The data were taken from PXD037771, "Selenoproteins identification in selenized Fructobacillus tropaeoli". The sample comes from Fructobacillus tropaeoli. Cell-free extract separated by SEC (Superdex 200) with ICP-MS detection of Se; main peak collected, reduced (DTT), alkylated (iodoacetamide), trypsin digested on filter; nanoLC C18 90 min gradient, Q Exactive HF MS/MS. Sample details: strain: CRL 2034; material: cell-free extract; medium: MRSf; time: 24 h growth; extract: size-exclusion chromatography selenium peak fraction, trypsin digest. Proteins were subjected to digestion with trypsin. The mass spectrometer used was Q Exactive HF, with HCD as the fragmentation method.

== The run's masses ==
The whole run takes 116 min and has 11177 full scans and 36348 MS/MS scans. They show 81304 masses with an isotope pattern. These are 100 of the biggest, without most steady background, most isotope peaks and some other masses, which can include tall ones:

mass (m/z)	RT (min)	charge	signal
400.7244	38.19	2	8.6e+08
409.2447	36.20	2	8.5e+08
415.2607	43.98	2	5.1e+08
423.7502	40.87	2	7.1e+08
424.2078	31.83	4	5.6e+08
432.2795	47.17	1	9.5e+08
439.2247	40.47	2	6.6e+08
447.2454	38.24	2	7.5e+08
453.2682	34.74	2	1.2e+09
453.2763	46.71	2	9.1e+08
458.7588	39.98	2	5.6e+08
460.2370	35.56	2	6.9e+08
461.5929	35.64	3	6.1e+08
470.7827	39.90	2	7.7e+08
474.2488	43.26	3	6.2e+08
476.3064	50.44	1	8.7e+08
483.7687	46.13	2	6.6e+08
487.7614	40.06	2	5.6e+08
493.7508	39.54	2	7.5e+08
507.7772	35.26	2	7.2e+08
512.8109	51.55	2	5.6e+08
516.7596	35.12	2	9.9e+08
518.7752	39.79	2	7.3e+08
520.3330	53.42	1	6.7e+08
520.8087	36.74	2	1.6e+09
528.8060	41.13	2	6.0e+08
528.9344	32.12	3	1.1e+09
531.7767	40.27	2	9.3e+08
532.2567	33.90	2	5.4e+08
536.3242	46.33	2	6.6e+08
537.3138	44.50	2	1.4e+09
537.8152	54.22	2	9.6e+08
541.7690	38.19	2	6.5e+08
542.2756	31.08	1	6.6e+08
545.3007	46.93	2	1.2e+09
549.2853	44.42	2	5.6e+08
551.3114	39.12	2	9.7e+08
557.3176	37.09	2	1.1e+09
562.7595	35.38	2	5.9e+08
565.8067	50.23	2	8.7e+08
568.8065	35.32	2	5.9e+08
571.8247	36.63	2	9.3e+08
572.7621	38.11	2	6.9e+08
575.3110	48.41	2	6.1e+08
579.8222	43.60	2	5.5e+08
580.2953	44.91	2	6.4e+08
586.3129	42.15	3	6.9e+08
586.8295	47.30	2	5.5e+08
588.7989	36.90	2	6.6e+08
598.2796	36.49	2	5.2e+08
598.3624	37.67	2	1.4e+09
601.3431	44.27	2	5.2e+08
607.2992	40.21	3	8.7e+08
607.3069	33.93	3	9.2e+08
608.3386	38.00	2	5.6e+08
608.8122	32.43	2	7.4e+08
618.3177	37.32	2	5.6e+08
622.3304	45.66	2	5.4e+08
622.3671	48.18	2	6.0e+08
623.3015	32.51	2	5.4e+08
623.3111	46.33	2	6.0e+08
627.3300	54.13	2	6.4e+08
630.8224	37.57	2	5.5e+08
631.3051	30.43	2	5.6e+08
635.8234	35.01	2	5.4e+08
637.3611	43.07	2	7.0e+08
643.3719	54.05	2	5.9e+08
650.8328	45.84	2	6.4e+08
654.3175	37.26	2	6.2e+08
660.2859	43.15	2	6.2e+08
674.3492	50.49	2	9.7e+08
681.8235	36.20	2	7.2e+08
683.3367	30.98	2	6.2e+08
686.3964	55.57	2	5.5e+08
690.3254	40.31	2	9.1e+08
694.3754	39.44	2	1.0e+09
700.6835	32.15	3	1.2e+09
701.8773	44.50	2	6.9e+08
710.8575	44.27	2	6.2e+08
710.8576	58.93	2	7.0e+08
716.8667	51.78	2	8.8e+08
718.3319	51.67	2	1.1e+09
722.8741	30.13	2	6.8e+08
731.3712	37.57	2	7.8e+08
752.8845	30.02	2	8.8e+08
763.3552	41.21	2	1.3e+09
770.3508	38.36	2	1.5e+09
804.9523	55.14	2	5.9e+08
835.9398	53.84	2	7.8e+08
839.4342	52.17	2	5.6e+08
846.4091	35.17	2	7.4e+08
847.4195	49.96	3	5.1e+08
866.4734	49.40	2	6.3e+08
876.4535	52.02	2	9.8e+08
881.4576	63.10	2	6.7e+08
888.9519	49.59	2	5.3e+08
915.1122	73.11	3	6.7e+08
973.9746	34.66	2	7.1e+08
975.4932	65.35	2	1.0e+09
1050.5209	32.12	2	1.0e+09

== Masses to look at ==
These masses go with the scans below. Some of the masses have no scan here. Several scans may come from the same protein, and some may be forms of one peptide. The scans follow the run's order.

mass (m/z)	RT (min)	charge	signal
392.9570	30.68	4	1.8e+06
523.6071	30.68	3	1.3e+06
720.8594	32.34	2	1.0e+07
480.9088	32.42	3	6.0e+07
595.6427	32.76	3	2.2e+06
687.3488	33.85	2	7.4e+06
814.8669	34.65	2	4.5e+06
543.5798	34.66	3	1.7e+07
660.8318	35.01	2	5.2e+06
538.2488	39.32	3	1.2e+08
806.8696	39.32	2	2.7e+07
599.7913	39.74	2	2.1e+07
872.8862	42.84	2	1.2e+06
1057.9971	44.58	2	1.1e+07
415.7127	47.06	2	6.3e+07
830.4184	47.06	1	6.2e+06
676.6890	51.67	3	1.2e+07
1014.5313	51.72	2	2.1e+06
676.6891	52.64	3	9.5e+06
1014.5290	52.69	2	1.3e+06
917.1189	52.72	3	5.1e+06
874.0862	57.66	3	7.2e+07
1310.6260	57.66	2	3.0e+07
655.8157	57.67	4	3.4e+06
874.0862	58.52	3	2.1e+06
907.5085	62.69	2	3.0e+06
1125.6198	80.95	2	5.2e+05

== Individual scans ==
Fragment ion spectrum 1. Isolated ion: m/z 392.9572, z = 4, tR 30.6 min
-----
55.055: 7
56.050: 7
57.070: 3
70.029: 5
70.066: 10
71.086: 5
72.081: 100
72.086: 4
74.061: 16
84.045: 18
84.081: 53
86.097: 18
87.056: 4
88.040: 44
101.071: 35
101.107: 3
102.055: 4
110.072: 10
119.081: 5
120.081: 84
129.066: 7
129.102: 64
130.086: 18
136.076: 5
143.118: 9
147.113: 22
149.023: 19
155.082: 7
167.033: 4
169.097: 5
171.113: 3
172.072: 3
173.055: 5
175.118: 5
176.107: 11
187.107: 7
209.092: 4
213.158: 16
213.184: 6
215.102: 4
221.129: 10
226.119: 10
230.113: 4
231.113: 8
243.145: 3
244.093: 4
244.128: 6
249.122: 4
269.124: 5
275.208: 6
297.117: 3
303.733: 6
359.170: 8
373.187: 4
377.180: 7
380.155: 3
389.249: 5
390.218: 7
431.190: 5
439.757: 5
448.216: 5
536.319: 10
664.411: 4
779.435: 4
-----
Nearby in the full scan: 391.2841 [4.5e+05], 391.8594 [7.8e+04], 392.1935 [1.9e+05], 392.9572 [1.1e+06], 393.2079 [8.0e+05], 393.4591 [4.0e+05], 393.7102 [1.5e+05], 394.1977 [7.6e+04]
Ions assigned: {"y1 +K": 147.11, "y1++": 74.06, "y2 +K": 275.21, "y3 +N": 389.25, "y4 +F": 536.32, "y5 +K": 664.41, "y6 +D": 779.44, "y6++": 390.22, "y7++ +V": 439.76, "b2 +FT": 249.12, "b3 +Q": 377.18, "b4 +A": 448.22, "y1-H2O": 129.10, "y1-NH3": 130.09, "b2-H2O": 231.11, "b3-H2O": 359.17, "b4-NH3": 431.19, "a2": 221.13, "int GA": 129.07, "int AV-CO": 143.12, "int AV": 171.11, "int DG": 173.06, "int VD-CO": 187.11, "int VD": 215.10, "int TQ": 230.11, "int NK": 243.15, "int ADG": 244.09, "int DK": 244.13, "V immonium": 72.08, "Q-NH3 immonium": 84.05, "K-NH3 immonium": 84.08, "N immonium": 87.06, "D immonium": 88.04, "Q immonium": 101.07, "K immonium": 101.11, "F immonium": 120.08}
Plausible peptides: {"FTQADGAVDKFNKK": 0.99}
Protein: Large ribosomal subunit protein bL31B (rpmE2, A0A3F3HBW7)

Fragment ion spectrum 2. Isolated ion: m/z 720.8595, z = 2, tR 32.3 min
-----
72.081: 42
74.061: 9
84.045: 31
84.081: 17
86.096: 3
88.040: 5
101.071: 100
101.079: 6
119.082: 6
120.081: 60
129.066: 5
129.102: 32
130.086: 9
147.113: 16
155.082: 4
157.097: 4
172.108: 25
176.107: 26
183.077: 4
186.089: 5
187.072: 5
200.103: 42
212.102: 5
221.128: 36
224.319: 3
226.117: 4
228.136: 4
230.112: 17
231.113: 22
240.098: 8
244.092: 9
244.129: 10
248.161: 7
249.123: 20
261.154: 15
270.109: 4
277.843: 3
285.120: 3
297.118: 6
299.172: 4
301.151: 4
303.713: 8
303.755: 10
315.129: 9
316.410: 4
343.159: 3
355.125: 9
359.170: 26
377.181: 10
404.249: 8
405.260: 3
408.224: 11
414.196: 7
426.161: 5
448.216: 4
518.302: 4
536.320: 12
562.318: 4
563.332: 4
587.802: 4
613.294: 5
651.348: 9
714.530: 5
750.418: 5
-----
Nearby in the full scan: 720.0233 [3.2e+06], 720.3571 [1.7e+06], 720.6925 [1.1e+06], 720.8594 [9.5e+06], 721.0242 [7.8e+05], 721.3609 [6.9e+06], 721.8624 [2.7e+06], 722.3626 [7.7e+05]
Against scan 1, this peptide measures about 128.10 Da lighter. The peaks in common include that scan's b2, b3, b4 and y1. Moved by the same mass: that scan's y3 to 261.15 (y2 here), y4 to 408.22 (y3 here), y5 to 536.32 (y4 here), y6 to 651.35 (y5 here).
Ions assigned: {"y1 +K": 147.11, "y2 +N": 261.15, "y3 +F": 408.22, "y4 +K": 536.32, "y5 +D": 651.35, "y6 +V": 750.42, "b2 +FT": 249.12, "b3 +Q": 377.18, "b4 +A": 448.22, "y1-H2O": 129.10, "y1-NH3": 130.09, "y2-NH3": 244.13, "y11-H2O++": 587.80, "b2-H2O": 231.11, "b3-H2O": 359.17, "a2": 221.13, "int GAV": 228.14, "int ADG": 244.09, "int TQA": 301.15, "int QAD": 315.13, "int DGAV": 343.16, "V immonium": 72.08, "T immonium": 74.06, "Q-NH3 immonium": 84.05, "K-NH3 immonium": 84.08, "D immonium": 88.04, "Q immonium": 101.07, "F immonium": 120.08}
Plausible peptides: {"FTQADGAVDKFNK": 0.99}
Protein: Large ribosomal subunit protein bL31B (rpmE2, A0A3F3HBW7)

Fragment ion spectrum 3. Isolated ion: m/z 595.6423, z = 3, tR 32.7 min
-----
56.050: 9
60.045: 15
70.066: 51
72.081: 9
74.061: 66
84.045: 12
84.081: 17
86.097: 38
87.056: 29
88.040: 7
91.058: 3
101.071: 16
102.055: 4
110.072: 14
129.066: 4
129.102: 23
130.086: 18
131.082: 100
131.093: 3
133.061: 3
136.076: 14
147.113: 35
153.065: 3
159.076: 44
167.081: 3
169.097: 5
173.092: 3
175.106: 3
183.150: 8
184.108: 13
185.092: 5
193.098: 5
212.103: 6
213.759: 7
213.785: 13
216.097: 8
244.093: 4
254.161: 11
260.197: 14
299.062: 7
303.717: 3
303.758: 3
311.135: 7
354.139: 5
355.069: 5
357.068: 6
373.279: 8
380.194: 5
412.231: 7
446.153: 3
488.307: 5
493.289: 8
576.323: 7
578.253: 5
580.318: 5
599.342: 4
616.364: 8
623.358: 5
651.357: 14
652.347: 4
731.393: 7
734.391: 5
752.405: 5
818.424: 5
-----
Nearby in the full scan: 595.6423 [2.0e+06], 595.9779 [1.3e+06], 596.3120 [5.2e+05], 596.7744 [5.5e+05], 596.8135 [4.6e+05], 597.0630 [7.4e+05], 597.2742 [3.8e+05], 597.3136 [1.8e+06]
Ions assigned: {"y1 +K": 147.11, "y1++": 74.06, "y2 +L": 260.20, "y3 +L": 373.28, "y4 +D": 488.31, "y5 +Q": 616.36, "y6 +D": 731.39, "y7 +S": 818.42, "b2 +SA": 159.08, "b4 +PR": 412.23, "b6 +PA": 580.32, "b7 +A": 651.36, "b8 +T": 752.41, "y1-H2O": 129.10, "y1-NH3": 130.09, "y5-NH3": 599.34, "b8-H2O": 734.39, "a1": 60.05, "a2": 131.08, "a7": 623.36, "int AP": 169.10, "int AT": 173.09, "int TN": 216.10, "int DQ": 244.09, "int PR": 254.16, "int SDQD": 446.15, "int PRPAA": 493.29, "P immonium": 70.07, "Q-NH3 immonium": 84.05, "K-NH3 immonium": 84.08, "L/I immonium": 86.10, "N immonium": 87.06, "D immonium": 88.04, "Q immonium": 101.07}
Plausible peptides: {"SAPRPAATTNSDQDLLK": 0.99}
Protein: Contains Zn-binding and two AraC-type DNA-binding domains (AdaA) (FTRO_0041380, A0A3F3H387)

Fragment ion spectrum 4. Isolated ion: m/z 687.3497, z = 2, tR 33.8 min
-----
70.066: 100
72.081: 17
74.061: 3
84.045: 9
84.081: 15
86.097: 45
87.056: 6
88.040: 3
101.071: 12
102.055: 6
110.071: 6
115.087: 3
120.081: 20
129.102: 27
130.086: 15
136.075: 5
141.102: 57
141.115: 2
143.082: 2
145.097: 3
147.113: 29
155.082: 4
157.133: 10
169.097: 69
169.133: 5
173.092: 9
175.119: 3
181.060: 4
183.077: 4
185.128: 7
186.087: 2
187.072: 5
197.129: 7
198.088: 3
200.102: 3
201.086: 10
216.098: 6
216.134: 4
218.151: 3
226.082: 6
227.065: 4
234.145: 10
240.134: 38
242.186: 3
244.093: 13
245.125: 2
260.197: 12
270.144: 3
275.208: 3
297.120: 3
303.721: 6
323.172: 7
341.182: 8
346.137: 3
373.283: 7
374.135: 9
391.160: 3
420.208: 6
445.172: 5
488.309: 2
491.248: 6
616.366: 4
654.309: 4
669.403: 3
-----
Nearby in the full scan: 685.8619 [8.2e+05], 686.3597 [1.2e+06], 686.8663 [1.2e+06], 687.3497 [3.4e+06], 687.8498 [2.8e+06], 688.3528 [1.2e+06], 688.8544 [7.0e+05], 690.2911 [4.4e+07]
Against scan 3, the neutral mass is about 411.22 Da lighter. Shared peaks include that scan's y1, y2, y3, y4 and y5. Shifted by that mass: scan 3's b6 to 169.10 (b2 here), b7 to 240.13 (b3 here), b8 to 341.18 (b4 here).
Ions assigned: {"y1 +K": 147.11, "y2 +L": 260.20, "y3 +L": 373.28, "y4 +D": 488.31, "y5 +Q": 616.37, "b2 +PA": 169.10, "b3 +A": 240.13, "b4 +T": 341.18, "y1-H2O": 129.10, "y1-NH3": 130.09, "y2-H2O": 242.19, "b4-H2O": 323.17, "a2": 141.10, "int AA-CO": 115.09, "int AA": 143.08, "int AT-CO": 145.10, "int AT-H2O": 155.08, "int AT": 173.09, "int TN-H2O": 198.09, "int TN": 216.10, "int DQ": 244.09, "int NSDQ": 445.17, "P immonium": 70.07, "T immonium": 74.06, "Q-NH3 immonium": 84.05, "K-NH3 immonium": 84.08, "L/I immonium": 86.10, "N immonium": 87.06, "D immonium": 88.04, "Q immonium": 101.07}
Plausible peptides: {"PAATTNSDQDLLK": 0.99}
Protein: Contains Zn-binding and two AraC-type DNA-binding domains (AdaA) (FTRO_0041380, A0A3F3H387)

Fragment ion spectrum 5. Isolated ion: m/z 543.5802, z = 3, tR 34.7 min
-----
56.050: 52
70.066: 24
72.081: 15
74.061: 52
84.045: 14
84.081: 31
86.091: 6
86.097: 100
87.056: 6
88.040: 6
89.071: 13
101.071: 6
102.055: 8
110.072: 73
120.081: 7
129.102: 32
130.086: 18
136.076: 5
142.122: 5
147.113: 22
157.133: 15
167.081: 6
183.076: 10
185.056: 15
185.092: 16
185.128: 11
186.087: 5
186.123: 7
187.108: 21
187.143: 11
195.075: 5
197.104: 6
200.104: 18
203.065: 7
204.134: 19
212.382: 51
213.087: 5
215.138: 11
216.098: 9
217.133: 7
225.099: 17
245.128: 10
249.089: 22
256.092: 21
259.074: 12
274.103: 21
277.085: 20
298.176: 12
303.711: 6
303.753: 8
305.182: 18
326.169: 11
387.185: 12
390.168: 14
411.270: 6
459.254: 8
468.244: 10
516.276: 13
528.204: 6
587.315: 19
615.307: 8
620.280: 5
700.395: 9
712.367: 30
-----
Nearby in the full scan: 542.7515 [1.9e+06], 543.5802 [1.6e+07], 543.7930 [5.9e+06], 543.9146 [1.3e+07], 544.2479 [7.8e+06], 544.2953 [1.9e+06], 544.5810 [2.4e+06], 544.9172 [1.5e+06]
Ions assigned: {"y1 +K": 147.11, "y1++": 74.06, "y2 +G": 204.13, "y3 +T": 305.18, "y4 +Y": 468.24, "y5 +F": 615.31, "y6 +P": 712.37, "y11++": 620.28, "b2 +M[Oxidation]E": 277.09, "b3 +I": 390.17, "y1-H2O": 129.10, "y1-NH3": 130.09, "y2-H2O": 186.12, "y2-NH3": 187.11, "b2-CH4SO": 213.09, "b2-H2O": 259.07, "b3-CH4SO": 326.17, "a2": 249.09, "int SD-H2O": 185.06, "int IT-CO": 187.14, "int SH-CO": 197.10, "int SD": 203.07, "int IT": 215.14, "int PF-CO": 217.13, "int SH": 225.10, "int PF": 245.13, "P immonium": 70.07, "E-H2O immonium": 84.05, "K-NH3 immonium": 84.08, "L/I immonium": 86.10, "D immonium": 88.04, "E immonium": 102.06, "H immonium": 110.07, "F immonium": 120.08, "Y immonium": 136.08}
Plausible peptides: {"M[Oxidation]EITSDSHPFYTGK": 0.99}
Protein: Large ribosomal subunit protein bL31B (rpmE2, A0A3F3HBW7)

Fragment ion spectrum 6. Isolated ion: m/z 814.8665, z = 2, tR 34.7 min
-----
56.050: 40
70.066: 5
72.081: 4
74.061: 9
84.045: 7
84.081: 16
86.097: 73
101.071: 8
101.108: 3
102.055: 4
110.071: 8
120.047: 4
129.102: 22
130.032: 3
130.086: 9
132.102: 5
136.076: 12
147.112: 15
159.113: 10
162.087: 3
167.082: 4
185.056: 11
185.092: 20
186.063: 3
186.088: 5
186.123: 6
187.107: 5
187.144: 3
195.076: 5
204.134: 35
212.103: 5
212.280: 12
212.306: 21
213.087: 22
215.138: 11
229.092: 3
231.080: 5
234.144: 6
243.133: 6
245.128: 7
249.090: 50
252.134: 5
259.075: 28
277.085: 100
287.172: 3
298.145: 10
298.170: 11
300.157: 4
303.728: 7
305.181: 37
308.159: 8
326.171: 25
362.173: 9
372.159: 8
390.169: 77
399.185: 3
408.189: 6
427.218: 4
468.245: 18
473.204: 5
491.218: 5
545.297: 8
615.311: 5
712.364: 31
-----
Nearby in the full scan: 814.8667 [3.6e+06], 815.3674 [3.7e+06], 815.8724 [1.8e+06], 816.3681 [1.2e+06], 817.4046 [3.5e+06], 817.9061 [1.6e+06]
The same neutral mass as scan 5, in a different charge state and at about the same time. The peaks in common include that scan's b2, b3, y1, y2, y3, y4, y5 and y6.
Ions assigned: {"y1 +K": 147.11, "y2 +G": 204.13, "y3 +T": 305.18, "y4 +Y": 468.25, "y5 +F": 615.31, "y6 +P": 712.36, "b2 +M[Oxidation]E": 277.09, "b3 +I": 390.17, "b4 +T": 491.22, "y1-H2O": 129.10, "y1-NH3": 130.09, "y2-H2O": 186.12, "y2-NH3": 187.11, "y3-H2O": 287.17, "b2-CH4SO": 213.09, "b2-H2O": 259.08, "b3-CH4SO": 326.17, "b3-H2O": 372.16, "b4-CH4SO": 427.22, "b4-H2O": 473.20, "a1": 120.05, "a2": 249.09, "a3": 362.17, "int IT-CO": 187.14, "int IT": 215.14, "int EI": 243.13, "int PF": 245.13, "int PFY": 408.19, "P immonium": 70.07, "T immonium": 74.06, "E-H2O immonium": 84.05, "K-NH3 immonium": 84.08, "L/I immonium": 86.10, "K immonium": 101.11, "E immonium": 102.06, "H immonium": 110.07, "Y immonium": 136.08}
Plausible peptides: {"M[Oxidation]EITSDSHPFYTGK": 0.99}
Protein: Large ribosomal subunit protein bL31B (rpmE2, A0A3F3HBW7)

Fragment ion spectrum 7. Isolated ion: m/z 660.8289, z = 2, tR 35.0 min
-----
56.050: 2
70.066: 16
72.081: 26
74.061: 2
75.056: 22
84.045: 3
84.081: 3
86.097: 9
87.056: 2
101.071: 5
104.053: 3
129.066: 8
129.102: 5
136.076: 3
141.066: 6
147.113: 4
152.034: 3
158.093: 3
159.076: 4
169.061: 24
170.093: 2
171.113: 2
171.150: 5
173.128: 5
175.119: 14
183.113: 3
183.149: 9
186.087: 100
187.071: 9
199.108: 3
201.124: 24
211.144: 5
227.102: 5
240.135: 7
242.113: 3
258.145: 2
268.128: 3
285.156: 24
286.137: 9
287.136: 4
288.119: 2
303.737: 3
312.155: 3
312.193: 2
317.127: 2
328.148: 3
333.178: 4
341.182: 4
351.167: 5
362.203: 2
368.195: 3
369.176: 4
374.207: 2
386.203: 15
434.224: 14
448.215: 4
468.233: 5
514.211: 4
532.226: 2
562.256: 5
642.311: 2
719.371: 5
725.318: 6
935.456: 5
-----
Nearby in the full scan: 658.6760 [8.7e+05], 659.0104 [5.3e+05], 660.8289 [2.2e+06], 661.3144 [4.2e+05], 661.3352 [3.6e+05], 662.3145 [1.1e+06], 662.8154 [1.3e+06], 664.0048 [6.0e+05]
Ions assigned: {"y1 +R": 175.12, "y4 +GTD": 448.22, "y5 +N": 562.26, "y6 +Y": 725.32, "y8 +PL": 935.46, "y8++": 468.23, "b2 +GQ": 186.09, "b3 +V": 285.16, "b4 +T": 386.20, "b2-NH3": 169.06, "b3-NH3": 268.13, "b4-H2O": 368.20, "b4-NH3": 369.18, "a2": 158.09, "int GT-H2O": 141.07, "int GT": 159.08, "int TP-CO": 171.11, "int VT-CO": 173.13, "int VT-H2O": 183.11, "int PL-CO": 183.15, "int TP": 199.11, "int VT": 201.12, "int PL": 211.14, "int TPL": 312.19, "int PLY": 374.21, "P immonium": 70.07, "V immonium": 72.08, "T immonium": 74.06, "Q-NH3 immonium": 84.05, "L/I immonium": 86.10, "N immonium": 87.06, "Q immonium": 101.07, "Y immonium": 136.08}
Plausible peptides: {"GQVTPLYNGTDR": 0.99}
Protein: Contains Zn-binding and two AraC-type DNA-binding domains (AdaA) (FTRO_0041380, A0A3F3H387)

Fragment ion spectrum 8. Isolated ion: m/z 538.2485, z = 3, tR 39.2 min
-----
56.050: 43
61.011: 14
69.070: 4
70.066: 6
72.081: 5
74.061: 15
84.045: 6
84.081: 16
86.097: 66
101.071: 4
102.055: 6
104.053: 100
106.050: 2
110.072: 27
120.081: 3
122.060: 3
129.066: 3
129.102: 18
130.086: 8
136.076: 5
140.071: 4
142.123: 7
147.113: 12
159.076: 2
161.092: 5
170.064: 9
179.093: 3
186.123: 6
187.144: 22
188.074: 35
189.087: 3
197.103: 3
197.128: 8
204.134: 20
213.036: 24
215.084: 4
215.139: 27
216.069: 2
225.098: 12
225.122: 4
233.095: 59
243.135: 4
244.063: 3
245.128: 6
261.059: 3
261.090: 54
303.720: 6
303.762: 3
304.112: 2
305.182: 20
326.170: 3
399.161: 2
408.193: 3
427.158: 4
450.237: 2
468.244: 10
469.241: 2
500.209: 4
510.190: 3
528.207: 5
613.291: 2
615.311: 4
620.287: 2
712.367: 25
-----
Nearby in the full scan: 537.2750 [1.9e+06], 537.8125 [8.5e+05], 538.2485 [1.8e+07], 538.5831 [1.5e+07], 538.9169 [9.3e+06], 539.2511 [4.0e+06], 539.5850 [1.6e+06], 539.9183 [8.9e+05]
Against scan 6, the neutral mass is about 15.99 Da lighter. The peaks in common include scan 6's y1, y2, y3, y4, y5 and y6. Moved by the same mass: scan 6's b2 to 261.09.
Ions assigned: {"y1 +K": 147.11, "y1++": 74.06, "y2 +G": 204.13, "y3 +T": 305.18, "y4 +Y": 468.24, "y5 +F": 615.31, "y6 +P": 712.37, "y11++": 620.29, "b2 +ME": 261.09, "y1-H2O": 129.10, "y1-NH3": 130.09, "y2-H2O": 186.12, "y4-H2O": 450.24, "a2": 233.10, "int TG": 159.08, "int TS-CO": 161.09, "int IT-CO": 187.14, "int TS": 189.09, "int SH-CO": 197.10, "int IT-H2O": 197.13, "int IT": 215.14, "int SH": 225.10, "int EI-H2O": 225.12, "int EI": 243.14, "int PF": 245.13, "int TSD": 304.11, "int PFY": 408.19, "int SDSH": 427.16, "P immonium": 70.07, "E-H2O immonium": 84.05, "K-NH3 immonium": 84.08, "L/I immonium": 86.10, "E immonium": 102.06, "M immonium": 104.05, "H immonium": 110.07, "F immonium": 120.08, "Y immonium": 136.08}
Plausible peptides: {"MEITSDSHPFYTGK": 0.99}
Protein: Large ribosomal subunit protein bL31B (rpmE2, A0A3F3HBW7)

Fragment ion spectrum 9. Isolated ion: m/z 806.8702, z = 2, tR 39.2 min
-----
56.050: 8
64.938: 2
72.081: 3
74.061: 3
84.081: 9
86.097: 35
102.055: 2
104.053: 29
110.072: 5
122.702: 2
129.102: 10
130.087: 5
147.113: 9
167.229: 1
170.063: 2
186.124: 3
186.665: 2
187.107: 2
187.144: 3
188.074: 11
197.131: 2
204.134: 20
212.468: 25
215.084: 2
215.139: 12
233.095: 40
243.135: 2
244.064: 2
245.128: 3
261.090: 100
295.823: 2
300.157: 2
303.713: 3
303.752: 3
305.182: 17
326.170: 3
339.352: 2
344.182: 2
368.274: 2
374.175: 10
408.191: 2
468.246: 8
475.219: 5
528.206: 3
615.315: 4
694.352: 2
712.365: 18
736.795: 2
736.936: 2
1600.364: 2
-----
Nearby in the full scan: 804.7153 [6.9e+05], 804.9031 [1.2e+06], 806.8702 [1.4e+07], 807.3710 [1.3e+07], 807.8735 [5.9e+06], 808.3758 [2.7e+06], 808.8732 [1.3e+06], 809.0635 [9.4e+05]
The same neutral mass as scan 8, in a different charge state and at about the same time. Shared peaks include scan 8's b2, y1, y2, y3, y4, y5 and y6.
Ions assigned: {"y1 +K": 147.11, "y2 +G": 204.13, "y3 +T": 305.18, "y4 +Y": 468.25, "y5 +F": 615.32, "y6 +P": 712.37, "b2 +ME": 261.09, "b3 +I": 374.18, "b4 +T": 475.22, "y1-H2O": 129.10, "y1-NH3": 130.09, "y2-H2O": 186.12, "y2-NH3": 187.11, "y6-H2O": 694.35, "a2": 233.10, "int IT-CO": 187.14, "int IT": 215.14, "int EI": 243.14, "int PF": 245.13, "int EIT-H2O": 326.17, "int EIT": 344.18, "int PFY": 408.19, "T immonium": 74.06, "K-NH3 immonium": 84.08, "L/I immonium": 86.10, "E immonium": 102.06, "M immonium": 104.05, "H immonium": 110.07}
Plausible peptides: {"MEITSDSHPFYTGK": 0.99}
Protein: Large ribosomal subunit protein bL31B (rpmE2, A0A3F3HBW7)

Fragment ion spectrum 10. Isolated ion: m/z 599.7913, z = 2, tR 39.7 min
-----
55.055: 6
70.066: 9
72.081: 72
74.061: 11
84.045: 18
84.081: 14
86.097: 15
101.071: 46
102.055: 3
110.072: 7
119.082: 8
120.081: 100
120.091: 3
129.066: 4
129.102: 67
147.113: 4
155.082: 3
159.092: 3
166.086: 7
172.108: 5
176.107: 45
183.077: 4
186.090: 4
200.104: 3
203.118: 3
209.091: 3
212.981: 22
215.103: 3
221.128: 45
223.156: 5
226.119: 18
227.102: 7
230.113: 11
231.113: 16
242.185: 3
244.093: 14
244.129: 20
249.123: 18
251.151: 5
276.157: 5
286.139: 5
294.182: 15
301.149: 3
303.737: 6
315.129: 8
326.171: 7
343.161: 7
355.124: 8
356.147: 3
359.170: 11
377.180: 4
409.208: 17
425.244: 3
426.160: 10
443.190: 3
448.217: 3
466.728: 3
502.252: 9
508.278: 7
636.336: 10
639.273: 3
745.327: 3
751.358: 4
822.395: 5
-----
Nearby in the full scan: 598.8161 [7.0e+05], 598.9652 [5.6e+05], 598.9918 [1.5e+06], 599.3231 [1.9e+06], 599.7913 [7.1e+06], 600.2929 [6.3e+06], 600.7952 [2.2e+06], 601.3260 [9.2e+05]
Relative to scan 2, the neutral mass is about 242.14 Da lighter. Recurring here: that scan's b2, b3 and b4. Shifted by that mass: that scan's y3 to 166.09 (y1 here), y4 to 294.18 (y2 here), y5 to 409.21 (y3 here), y6 to 508.28 (y4 here).
Ions assigned: {"y1 +F": 166.09, "y2 +K": 294.18, "y3 +D": 409.21, "y4 +V": 508.28, "y6 +GA": 636.34, "y7 +D": 751.36, "y8 +A": 822.40, "b2 +FT": 249.12, "b3 +Q": 377.18, "b4 +A": 448.22, "y9-H2O++": 466.73, "b2-H2O": 231.11, "b3-H2O": 359.17, "a2": 221.13, "int GA": 129.07, "int QA-CO": 172.11, "int QA": 200.10, "int VD": 215.10, "int TQ": 230.11, "int ADG": 244.09, "int DK": 244.13, "int AVD": 286.14, "int TQA": 301.15, "int QAD": 315.13, "int DGAV": 343.16, "V immonium": 72.08, "T immonium": 74.06, "Q-NH3 immonium": 84.05, "K-NH3 immonium": 84.08, "Q immonium": 101.07, "F immonium": 120.08}
Plausible peptides: {"FTQADGAVDKF": 0.99}
Protein: Large ribosomal subunit protein bL31B (rpmE2, A0A3F3HBW7)

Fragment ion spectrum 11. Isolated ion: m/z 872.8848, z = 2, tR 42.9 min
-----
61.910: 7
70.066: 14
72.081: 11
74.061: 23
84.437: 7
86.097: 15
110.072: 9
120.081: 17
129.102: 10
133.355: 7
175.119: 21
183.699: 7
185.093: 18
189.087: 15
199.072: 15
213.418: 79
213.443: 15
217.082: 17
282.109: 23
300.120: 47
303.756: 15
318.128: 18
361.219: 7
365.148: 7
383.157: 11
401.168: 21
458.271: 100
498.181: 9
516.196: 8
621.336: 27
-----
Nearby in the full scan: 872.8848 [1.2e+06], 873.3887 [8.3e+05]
Ions assigned: {"y1 +R": 175.12, "y3 +SV": 361.22, "y4 +P": 458.27, "y5 +Y": 621.34, "b2 +DT": 217.08, "b3 +T": 318.13, "b2-H2O": 199.07, "b3-H2O": 300.12, "b4-H2O": 401.17, "b5-H2O": 516.20, "a2": 189.09, "int PS": 185.09, "P immonium": 70.07, "V immonium": 72.08, "T immonium": 74.06, "F immonium": 120.08}
Plausible peptides: {"DTTTDFEGQEYPSVR": 0.90}
Protein: Large ribosomal subunit protein bL31B (rpmE2, A0A3F3HBW7)

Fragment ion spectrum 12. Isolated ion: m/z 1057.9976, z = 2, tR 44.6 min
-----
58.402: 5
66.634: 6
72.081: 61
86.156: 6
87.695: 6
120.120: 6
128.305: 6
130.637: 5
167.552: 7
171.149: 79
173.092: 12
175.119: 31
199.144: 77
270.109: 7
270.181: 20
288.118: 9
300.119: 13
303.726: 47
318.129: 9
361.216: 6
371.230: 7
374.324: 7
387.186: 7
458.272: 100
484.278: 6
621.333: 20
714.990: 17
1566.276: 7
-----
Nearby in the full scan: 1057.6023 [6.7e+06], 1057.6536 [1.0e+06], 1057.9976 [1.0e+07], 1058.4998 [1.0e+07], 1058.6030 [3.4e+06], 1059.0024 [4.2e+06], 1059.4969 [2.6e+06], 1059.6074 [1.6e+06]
Compared with scan 11, this peptide measures about 370.23 Da heavier. Recurring here: that scan's y1, y3, y4 and y5.
Ions assigned: {"y1 +R": 175.12, "y3 +SV": 361.22, "y4 +P": 458.27, "y5 +Y": 621.33, "b2 +VV": 199.14, "b3 +A": 270.18, "b4 +T": 371.23, "a2": 171.15, "int AT": 173.09, "int ATD-H2O": 270.11, "int ATD": 288.12, "int TDT-H2O": 300.12, "int TDT": 318.13, "int VATD": 387.19, "V immonium": 72.08}
Plausible peptides: {"VVATDTTTDFEGQEYPSVR": 0.90}
Protein: Large ribosomal subunit protein bL31B (rpmE2, A0A3F3HBW7)

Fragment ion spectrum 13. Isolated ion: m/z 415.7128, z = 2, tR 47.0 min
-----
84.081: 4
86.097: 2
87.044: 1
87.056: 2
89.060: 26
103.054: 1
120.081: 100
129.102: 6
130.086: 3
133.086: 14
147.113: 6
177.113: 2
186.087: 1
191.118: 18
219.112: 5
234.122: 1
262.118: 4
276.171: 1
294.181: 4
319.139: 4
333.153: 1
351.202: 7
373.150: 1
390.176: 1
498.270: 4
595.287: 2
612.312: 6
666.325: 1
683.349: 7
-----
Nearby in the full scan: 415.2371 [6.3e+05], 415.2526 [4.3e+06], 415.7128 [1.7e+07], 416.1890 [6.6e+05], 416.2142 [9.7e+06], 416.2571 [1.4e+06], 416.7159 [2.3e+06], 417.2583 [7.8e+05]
Ions assigned: {"y1 +K": 147.11, "y2 +F": 294.18, "y3 +G": 351.20, "y4 +F": 498.27, "y5 +N": 612.31, "y6 +A": 683.35, "b2 +FA": 219.11, "b3 +N": 333.15, "y1-H2O": 129.10, "y1-NH3": 130.09, "y2-H2O": 276.17, "y5-NH3": 595.29, "y6-NH3": 666.33, "a2": 191.12, "int AN": 186.09, "int NF-CO": 234.12, "int NF": 262.12, "int NFG": 319.14, "int ANFG": 390.18, "K-NH3 immonium": 84.08, "N immonium": 87.06, "F immonium": 120.08}
Plausible peptides: {"FANFGFK": 0.99}
Protein: Large ribosomal subunit protein bL31B (rpmE2, A0A3F3HBW7)

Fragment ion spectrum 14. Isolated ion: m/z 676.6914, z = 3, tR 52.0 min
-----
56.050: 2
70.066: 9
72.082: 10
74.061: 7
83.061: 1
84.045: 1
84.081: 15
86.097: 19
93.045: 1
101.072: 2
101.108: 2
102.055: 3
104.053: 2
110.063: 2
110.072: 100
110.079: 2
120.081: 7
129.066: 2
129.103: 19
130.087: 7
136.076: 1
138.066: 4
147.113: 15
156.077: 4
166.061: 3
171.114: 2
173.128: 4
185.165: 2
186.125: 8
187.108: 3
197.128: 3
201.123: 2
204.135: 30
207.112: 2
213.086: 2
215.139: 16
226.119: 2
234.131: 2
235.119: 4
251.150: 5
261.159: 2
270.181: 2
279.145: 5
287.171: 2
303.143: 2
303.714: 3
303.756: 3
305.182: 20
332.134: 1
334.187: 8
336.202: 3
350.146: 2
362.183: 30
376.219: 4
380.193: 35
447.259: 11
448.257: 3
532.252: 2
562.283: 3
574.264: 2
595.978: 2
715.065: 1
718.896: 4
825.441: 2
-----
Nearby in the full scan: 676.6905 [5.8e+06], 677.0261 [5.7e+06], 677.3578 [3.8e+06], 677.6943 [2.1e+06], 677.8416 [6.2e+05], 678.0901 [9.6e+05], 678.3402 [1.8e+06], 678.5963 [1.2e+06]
Ions assigned: {"y1 +K": 147.11, "y1++": 74.06, "y2 +G": 204.14, "y3 +T": 305.18, "y4 +A": 376.22, "y5 +A": 447.26, "y6 +D": 562.28, "y13++": 718.90, "y16+++ +HPD": 595.98, "b3 +EIH": 380.19, "y1-H2O": 129.10, "y1-NH3": 130.09, "y2-H2O": 186.13, "y2-NH3": 187.11, "y3-H2O": 287.17, "b3-H2O": 362.18, "b5-H2O": 574.26, "a1": 102.06, "a2": 215.14, "int PV": 197.13, "int PD": 213.09, "int HP": 235.12, "int IH": 251.15, "int FI": 261.16, "int HPD": 350.15, "int PDYR": 532.25, "P immonium": 70.07, "V immonium": 72.08, "E-H2O immonium": 84.05, "K-NH3 immonium": 84.08, "L/I immonium": 86.10, "K immonium": 101.11, "H immonium": 110.07, "F immonium": 120.08, "Y immonium": 136.08}
Plausible peptides: {"EIHPDYRPVVFIDAATGK": 0.90}
Protein: Large ribosomal subunit protein bL31B (rpmE2, A0A3F3HBW7)

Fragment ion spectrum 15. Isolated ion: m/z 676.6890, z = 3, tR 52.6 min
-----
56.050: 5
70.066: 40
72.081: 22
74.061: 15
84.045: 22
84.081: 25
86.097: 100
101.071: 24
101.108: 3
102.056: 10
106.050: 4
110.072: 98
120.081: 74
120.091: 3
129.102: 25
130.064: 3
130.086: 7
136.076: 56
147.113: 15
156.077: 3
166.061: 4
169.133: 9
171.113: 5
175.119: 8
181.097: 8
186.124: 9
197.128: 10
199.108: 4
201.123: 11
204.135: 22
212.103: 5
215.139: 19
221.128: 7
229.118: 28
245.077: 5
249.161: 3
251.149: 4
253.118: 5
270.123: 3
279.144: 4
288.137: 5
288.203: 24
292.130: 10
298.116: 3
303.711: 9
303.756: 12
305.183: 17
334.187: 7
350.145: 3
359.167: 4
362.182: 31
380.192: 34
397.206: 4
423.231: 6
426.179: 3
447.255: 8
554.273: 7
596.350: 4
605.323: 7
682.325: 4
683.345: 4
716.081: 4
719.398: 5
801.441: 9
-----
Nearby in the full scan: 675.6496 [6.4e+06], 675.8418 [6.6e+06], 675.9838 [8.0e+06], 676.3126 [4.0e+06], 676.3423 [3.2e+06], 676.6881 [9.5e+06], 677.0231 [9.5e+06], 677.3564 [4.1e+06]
Same precursor as scan 14. The peaks in common include scan 14's b3, y1, y1++, y2, y3 and y5.
Ions assigned: {"y1 +K": 147.11, "y1++": 74.06, "y2 +G": 204.14, "y3 +T": 305.18, "y5 +AA": 447.26, "b3 +EIH": 380.19, "b9++": 554.27, "y1-H2O": 129.10, "y1-NH3": 130.09, "y2-H2O": 186.12, "b3-H2O": 362.18, "a1": 102.06, "a2": 215.14, "int PV-CO": 169.13, "int PV": 197.13, "int ID-CO": 201.12, "int ID": 229.12, "int IH": 251.15, "int HPD": 350.15, "P immonium": 70.07, "V immonium": 72.08, "E-H2O immonium": 84.05, "K-NH3 immonium": 84.08, "L/I immonium": 86.10, "K immonium": 101.11, "H immonium": 110.07, "F immonium": 120.08, "Y immonium": 136.08}
Plausible peptides: {"EIHPDYRPVVFIDAATGK": 0.90}
Protein: Large ribosomal subunit protein bL31B (rpmE2, A0A3F3HBW7)

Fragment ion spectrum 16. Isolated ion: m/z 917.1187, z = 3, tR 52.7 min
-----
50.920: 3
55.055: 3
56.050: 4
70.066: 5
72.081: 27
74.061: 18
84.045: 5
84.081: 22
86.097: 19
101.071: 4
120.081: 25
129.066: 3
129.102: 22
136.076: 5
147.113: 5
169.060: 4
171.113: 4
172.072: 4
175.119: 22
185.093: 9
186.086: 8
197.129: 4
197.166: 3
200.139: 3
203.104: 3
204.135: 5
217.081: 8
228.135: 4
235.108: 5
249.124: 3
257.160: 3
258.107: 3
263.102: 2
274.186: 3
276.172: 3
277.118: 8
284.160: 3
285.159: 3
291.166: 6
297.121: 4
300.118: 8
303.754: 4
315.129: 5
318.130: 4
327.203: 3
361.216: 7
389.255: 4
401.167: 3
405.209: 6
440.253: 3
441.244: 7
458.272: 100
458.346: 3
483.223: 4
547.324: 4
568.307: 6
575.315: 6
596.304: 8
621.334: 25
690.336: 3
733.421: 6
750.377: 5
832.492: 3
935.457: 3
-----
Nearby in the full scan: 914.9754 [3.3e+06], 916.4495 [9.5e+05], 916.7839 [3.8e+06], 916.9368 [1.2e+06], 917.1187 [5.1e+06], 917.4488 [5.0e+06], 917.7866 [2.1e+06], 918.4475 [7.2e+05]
Ions assigned: {"y1 +R": 175.12, "y2 +V": 274.19, "y3 +S": 361.22, "y4 +P": 458.27, "y5 +Y": 621.33, "y6 +E": 750.38, "y8 +GQ": 935.46, "b2 +KF": 276.17, "b3 +L": 389.26, "b5 +SA": 547.32, "b7 +SV": 733.42, "b8 +V": 832.49, "y2-NH3": 257.16, "y4-NH3": 441.24, "int VA": 171.11, "int PS": 185.09, "int GQ": 186.09, "int TT": 203.10, "int TD": 217.08, "int DF-CO": 235.11, "int FE-CO": 249.12, "int QE": 258.11, "int DF": 263.10, "int FE": 277.12, "int PSV": 284.16, "int EGQ-H2O": 297.12, "int TDT-H2O": 300.12, "int EGQ": 315.13, "int TDT": 318.13, "P immonium": 70.07, "V immonium": 72.08, "T immonium": 74.06, "E-H2O immonium": 84.05, "K-NH3 immonium": 84.08, "L/I immonium": 86.10, "Q immonium": 101.07, "F immonium": 120.08, "Y immonium": 136.08}
Plausible peptides: {"KFLSASVVATDTTTDFEGQEYPSVR picked at isotope +1": 0.99}
Protein: Large ribosomal subunit protein bL31B (rpmE2, A0A3F3HBW7)

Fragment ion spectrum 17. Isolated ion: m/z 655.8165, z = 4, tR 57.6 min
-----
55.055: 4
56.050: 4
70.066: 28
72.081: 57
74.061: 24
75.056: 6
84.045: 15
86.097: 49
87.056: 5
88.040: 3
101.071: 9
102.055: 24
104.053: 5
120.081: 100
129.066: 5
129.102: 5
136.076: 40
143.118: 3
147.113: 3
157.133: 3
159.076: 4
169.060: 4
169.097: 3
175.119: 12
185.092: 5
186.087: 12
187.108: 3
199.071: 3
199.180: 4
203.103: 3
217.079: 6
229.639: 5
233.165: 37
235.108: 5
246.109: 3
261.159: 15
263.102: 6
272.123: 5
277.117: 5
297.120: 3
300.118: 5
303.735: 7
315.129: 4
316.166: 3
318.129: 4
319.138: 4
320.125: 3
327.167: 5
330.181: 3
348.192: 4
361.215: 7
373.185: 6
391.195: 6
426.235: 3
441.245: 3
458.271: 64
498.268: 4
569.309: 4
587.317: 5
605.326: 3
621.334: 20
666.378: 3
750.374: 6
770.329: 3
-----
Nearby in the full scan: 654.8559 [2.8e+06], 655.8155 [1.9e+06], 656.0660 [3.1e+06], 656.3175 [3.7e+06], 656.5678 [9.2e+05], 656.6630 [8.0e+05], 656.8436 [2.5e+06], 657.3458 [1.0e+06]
Relative to scan 12, the neutral mass is about 505.26 Da heavier. Recurring here: that scan's y1, y3, y4 and y5.
Ions assigned: {"y1 +R": 175.12, "y3 +SV": 361.22, "y4 +P": 458.27, "y4++": 229.64, "y5 +Y": 621.33, "y6 +E": 750.37, "b2 +FL": 261.16, "b3 +S": 348.19, "b6 +ASV": 605.33, "y4-NH3": 441.25, "b3-H2O": 330.18, "b6-H2O": 587.32, "a2": 233.17, "int SA": 159.08, "int SV-H2O": 169.10, "int PS": 185.09, "int GQ": 186.09, "int SV": 187.11, "int TD-H2O": 199.07, "int TT": 203.10, "int TD": 217.08, "int DF-CO": 235.11, "int SAS": 246.11, "int DF": 263.10, "int FE": 277.12, "int EGQ-H2O": 297.12, "int TDT-H2O": 300.12, "int EGQ": 315.13, "int TDT": 318.13, "P immonium": 70.07, "V immonium": 72.08, "T immonium": 74.06, "E-H2O immonium": 84.05, "L/I immonium": 86.10, "D immonium": 88.04, "Q immonium": 101.07, "E immonium": 102.06, "F immonium": 120.08, "Y immonium": 136.08}
Plausible peptides: {"FLSASVVATDTTTDFEGQEYPSVR": 0.90}
Protein: Large ribosomal subunit protein bL31B (rpmE2, A0A3F3HBW7)

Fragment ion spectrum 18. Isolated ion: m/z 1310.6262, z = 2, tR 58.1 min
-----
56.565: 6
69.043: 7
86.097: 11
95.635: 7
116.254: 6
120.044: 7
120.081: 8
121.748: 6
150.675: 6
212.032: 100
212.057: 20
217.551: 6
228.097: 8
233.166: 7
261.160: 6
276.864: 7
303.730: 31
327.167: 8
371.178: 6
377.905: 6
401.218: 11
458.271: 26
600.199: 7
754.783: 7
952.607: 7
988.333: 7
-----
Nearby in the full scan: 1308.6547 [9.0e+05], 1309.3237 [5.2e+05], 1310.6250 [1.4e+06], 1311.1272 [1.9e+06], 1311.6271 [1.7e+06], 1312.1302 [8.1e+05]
Ions assigned: {"y4": 458.27, "b2 +FL": 261.16, "b4-H2O": 401.22, "a2": 233.17, "L/I immonium": 86.10, "F immonium": 120.08}
Plausible peptides: {"FLSASVVATDTTTDFEGQEYPSVR": 0.60}
Protein: Large ribosomal subunit protein bL31B (rpmE2, A0A3F3HBW7), if the peptide is right

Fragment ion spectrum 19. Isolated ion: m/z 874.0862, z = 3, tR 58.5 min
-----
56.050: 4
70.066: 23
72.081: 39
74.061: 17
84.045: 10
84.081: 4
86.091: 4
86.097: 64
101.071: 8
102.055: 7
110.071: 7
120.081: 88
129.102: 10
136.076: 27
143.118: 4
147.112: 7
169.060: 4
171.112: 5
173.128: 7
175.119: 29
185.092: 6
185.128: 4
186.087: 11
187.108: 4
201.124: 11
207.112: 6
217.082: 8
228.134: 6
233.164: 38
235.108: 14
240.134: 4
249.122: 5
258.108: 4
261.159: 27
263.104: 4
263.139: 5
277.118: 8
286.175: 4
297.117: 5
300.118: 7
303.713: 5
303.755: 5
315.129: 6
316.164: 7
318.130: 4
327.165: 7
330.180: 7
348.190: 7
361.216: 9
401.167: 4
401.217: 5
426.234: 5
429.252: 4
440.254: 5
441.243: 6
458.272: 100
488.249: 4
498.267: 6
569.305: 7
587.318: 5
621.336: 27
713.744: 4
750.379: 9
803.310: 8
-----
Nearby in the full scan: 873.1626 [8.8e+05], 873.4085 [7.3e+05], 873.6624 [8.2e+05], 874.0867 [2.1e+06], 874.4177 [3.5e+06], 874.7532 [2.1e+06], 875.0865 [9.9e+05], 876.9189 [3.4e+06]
Same neutral mass as scan 17, at another charge. Shared peaks include scan 17's b2, b3, y1, y3, y4, y5 and y6.
Ions assigned: {"y1 +R": 175.12, "y3 +SV": 361.22, "y4 +P": 458.27, "y5 +Y": 621.34, "y6 +E": 750.38, "b2 +FL": 261.16, "b3 +S": 348.19, "y4-NH3": 441.24, "b3-H2O": 330.18, "b4-H2O": 401.22, "b5-H2O": 488.25, "b6-H2O": 587.32, "a2": 233.16, "int VA-CO": 143.12, "int VA": 171.11, "int LS-CO": 173.13, "int PS": 185.09, "int GQ": 186.09, "int SV": 187.11, "int LS": 201.12, "int TD": 217.08, "int DF-CO": 235.11, "int FE-CO": 249.12, "int QE": 258.11, "int DF": 263.10, "int FE": 277.12, "int SVV": 286.18, "int EGQ-H2O": 297.12, "int TDT-H2O": 300.12, "int EGQ": 315.13, "int TDT": 318.13, "P immonium": 70.07, "V immonium": 72.08, "T immonium": 74.06, "E-H2O immonium": 84.05, "L/I immonium": 86.10, "Q immonium": 101.07, "E immonium": 102.06, "F immonium": 120.08, "Y immonium": 136.08}
Plausible peptides: {"FLSASVVATDTTTDFEGQEYPSVR": 0.90}
Protein: Large ribosomal subunit protein bL31B (rpmE2, A0A3F3HBW7)

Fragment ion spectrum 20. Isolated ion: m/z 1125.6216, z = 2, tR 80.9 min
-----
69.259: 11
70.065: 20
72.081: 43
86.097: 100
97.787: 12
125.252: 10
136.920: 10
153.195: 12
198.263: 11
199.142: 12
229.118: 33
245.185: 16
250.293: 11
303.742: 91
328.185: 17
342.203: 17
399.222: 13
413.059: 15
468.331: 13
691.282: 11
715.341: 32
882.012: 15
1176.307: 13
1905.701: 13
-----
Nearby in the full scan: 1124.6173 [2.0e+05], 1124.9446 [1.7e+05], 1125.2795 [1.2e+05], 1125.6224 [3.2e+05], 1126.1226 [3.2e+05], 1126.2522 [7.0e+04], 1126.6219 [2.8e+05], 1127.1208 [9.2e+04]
Ions assigned: none made
Plausible peptides: no confident match

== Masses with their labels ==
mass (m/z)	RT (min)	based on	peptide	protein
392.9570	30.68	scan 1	FTQADGAVDKFNKK	rpmE2
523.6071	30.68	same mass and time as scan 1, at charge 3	FTQADGAVDKFNKK	rpmE2
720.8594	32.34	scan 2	FTQADGAVDKFNK	rpmE2
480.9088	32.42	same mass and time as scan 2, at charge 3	FTQADGAVDKFNK	rpmE2
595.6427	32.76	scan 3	SAPRPAATTNSDQDLLK	Contains Zn-binding and two AraC-type DNA-binding domains (AdaA) (A0A3F3H387)
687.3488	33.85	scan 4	PAATTNSDQDLLK	Contains Zn-binding and two AraC-type DNA-binding domains (AdaA) (A0A3F3H387)
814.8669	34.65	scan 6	M[Oxidation]EITSDSHPFYTGK	rpmE2
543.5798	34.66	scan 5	M[Oxidation]EITSDSHPFYTGK	rpmE2
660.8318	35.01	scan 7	GQVTPLYNGTDR	Contains Zn-binding and two AraC-type DNA-binding domains (AdaA) (A0A3F3H387)
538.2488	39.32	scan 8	MEITSDSHPFYTGK	rpmE2
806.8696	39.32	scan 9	MEITSDSHPFYTGK	rpmE2
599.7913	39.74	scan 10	FTQADGAVDKF	rpmE2
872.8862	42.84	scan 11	DTTTDFEGQEYPSVR	rpmE2
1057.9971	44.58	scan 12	VVATDTTTDFEGQEYPSVR	rpmE2
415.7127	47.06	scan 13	FANFGFK	rpmE2
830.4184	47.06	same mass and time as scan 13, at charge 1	FANFGFK	rpmE2
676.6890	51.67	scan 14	EIHPDYRPVVFIDAATGK	rpmE2
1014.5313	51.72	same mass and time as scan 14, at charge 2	EIHPDYRPVVFIDAATGK	rpmE2
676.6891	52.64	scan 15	EIHPDYRPVVFIDAATGK	rpmE2
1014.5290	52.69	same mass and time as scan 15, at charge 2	EIHPDYRPVVFIDAATGK	rpmE2
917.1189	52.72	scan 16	KFLSASVVATDTTTDFEGQEYPSVR picked at isotope +1	rpmE2
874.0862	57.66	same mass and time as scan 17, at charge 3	FLSASVVATDTTTDFEGQEYPSVR	rpmE2
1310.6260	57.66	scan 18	FLSASVVATDTTTDFEGQEYPSVR (uncertain)	rpmE2, if the peptide is right
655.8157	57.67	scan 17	FLSASVVATDTTTDFEGQEYPSVR	rpmE2
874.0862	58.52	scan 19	FLSASVVATDTTTDFEGQEYPSVR	rpmE2
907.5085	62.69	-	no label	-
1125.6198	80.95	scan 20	no label	-

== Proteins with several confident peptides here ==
- Scans 1, 2, 5, 6, 8, 9, 10, 11, 12, 13, 14, 15, 16, 17 and 19: 10 peptides of Large ribosomal subunit protein bL31B (rpmE2, A0A3F3HBW7). These scans cover residues 4-60 and 63-83 of its 86 residues. Scan 18 may belong here too.
- Scans 3, 4 and 7: 3 peptides of Contains Zn-binding and two AraC-type DNA-binding domains (AdaA) (FTRO_0041380, A0A3F3H387). These scans cover residues 61-77 and 249-260 of its 304 residues.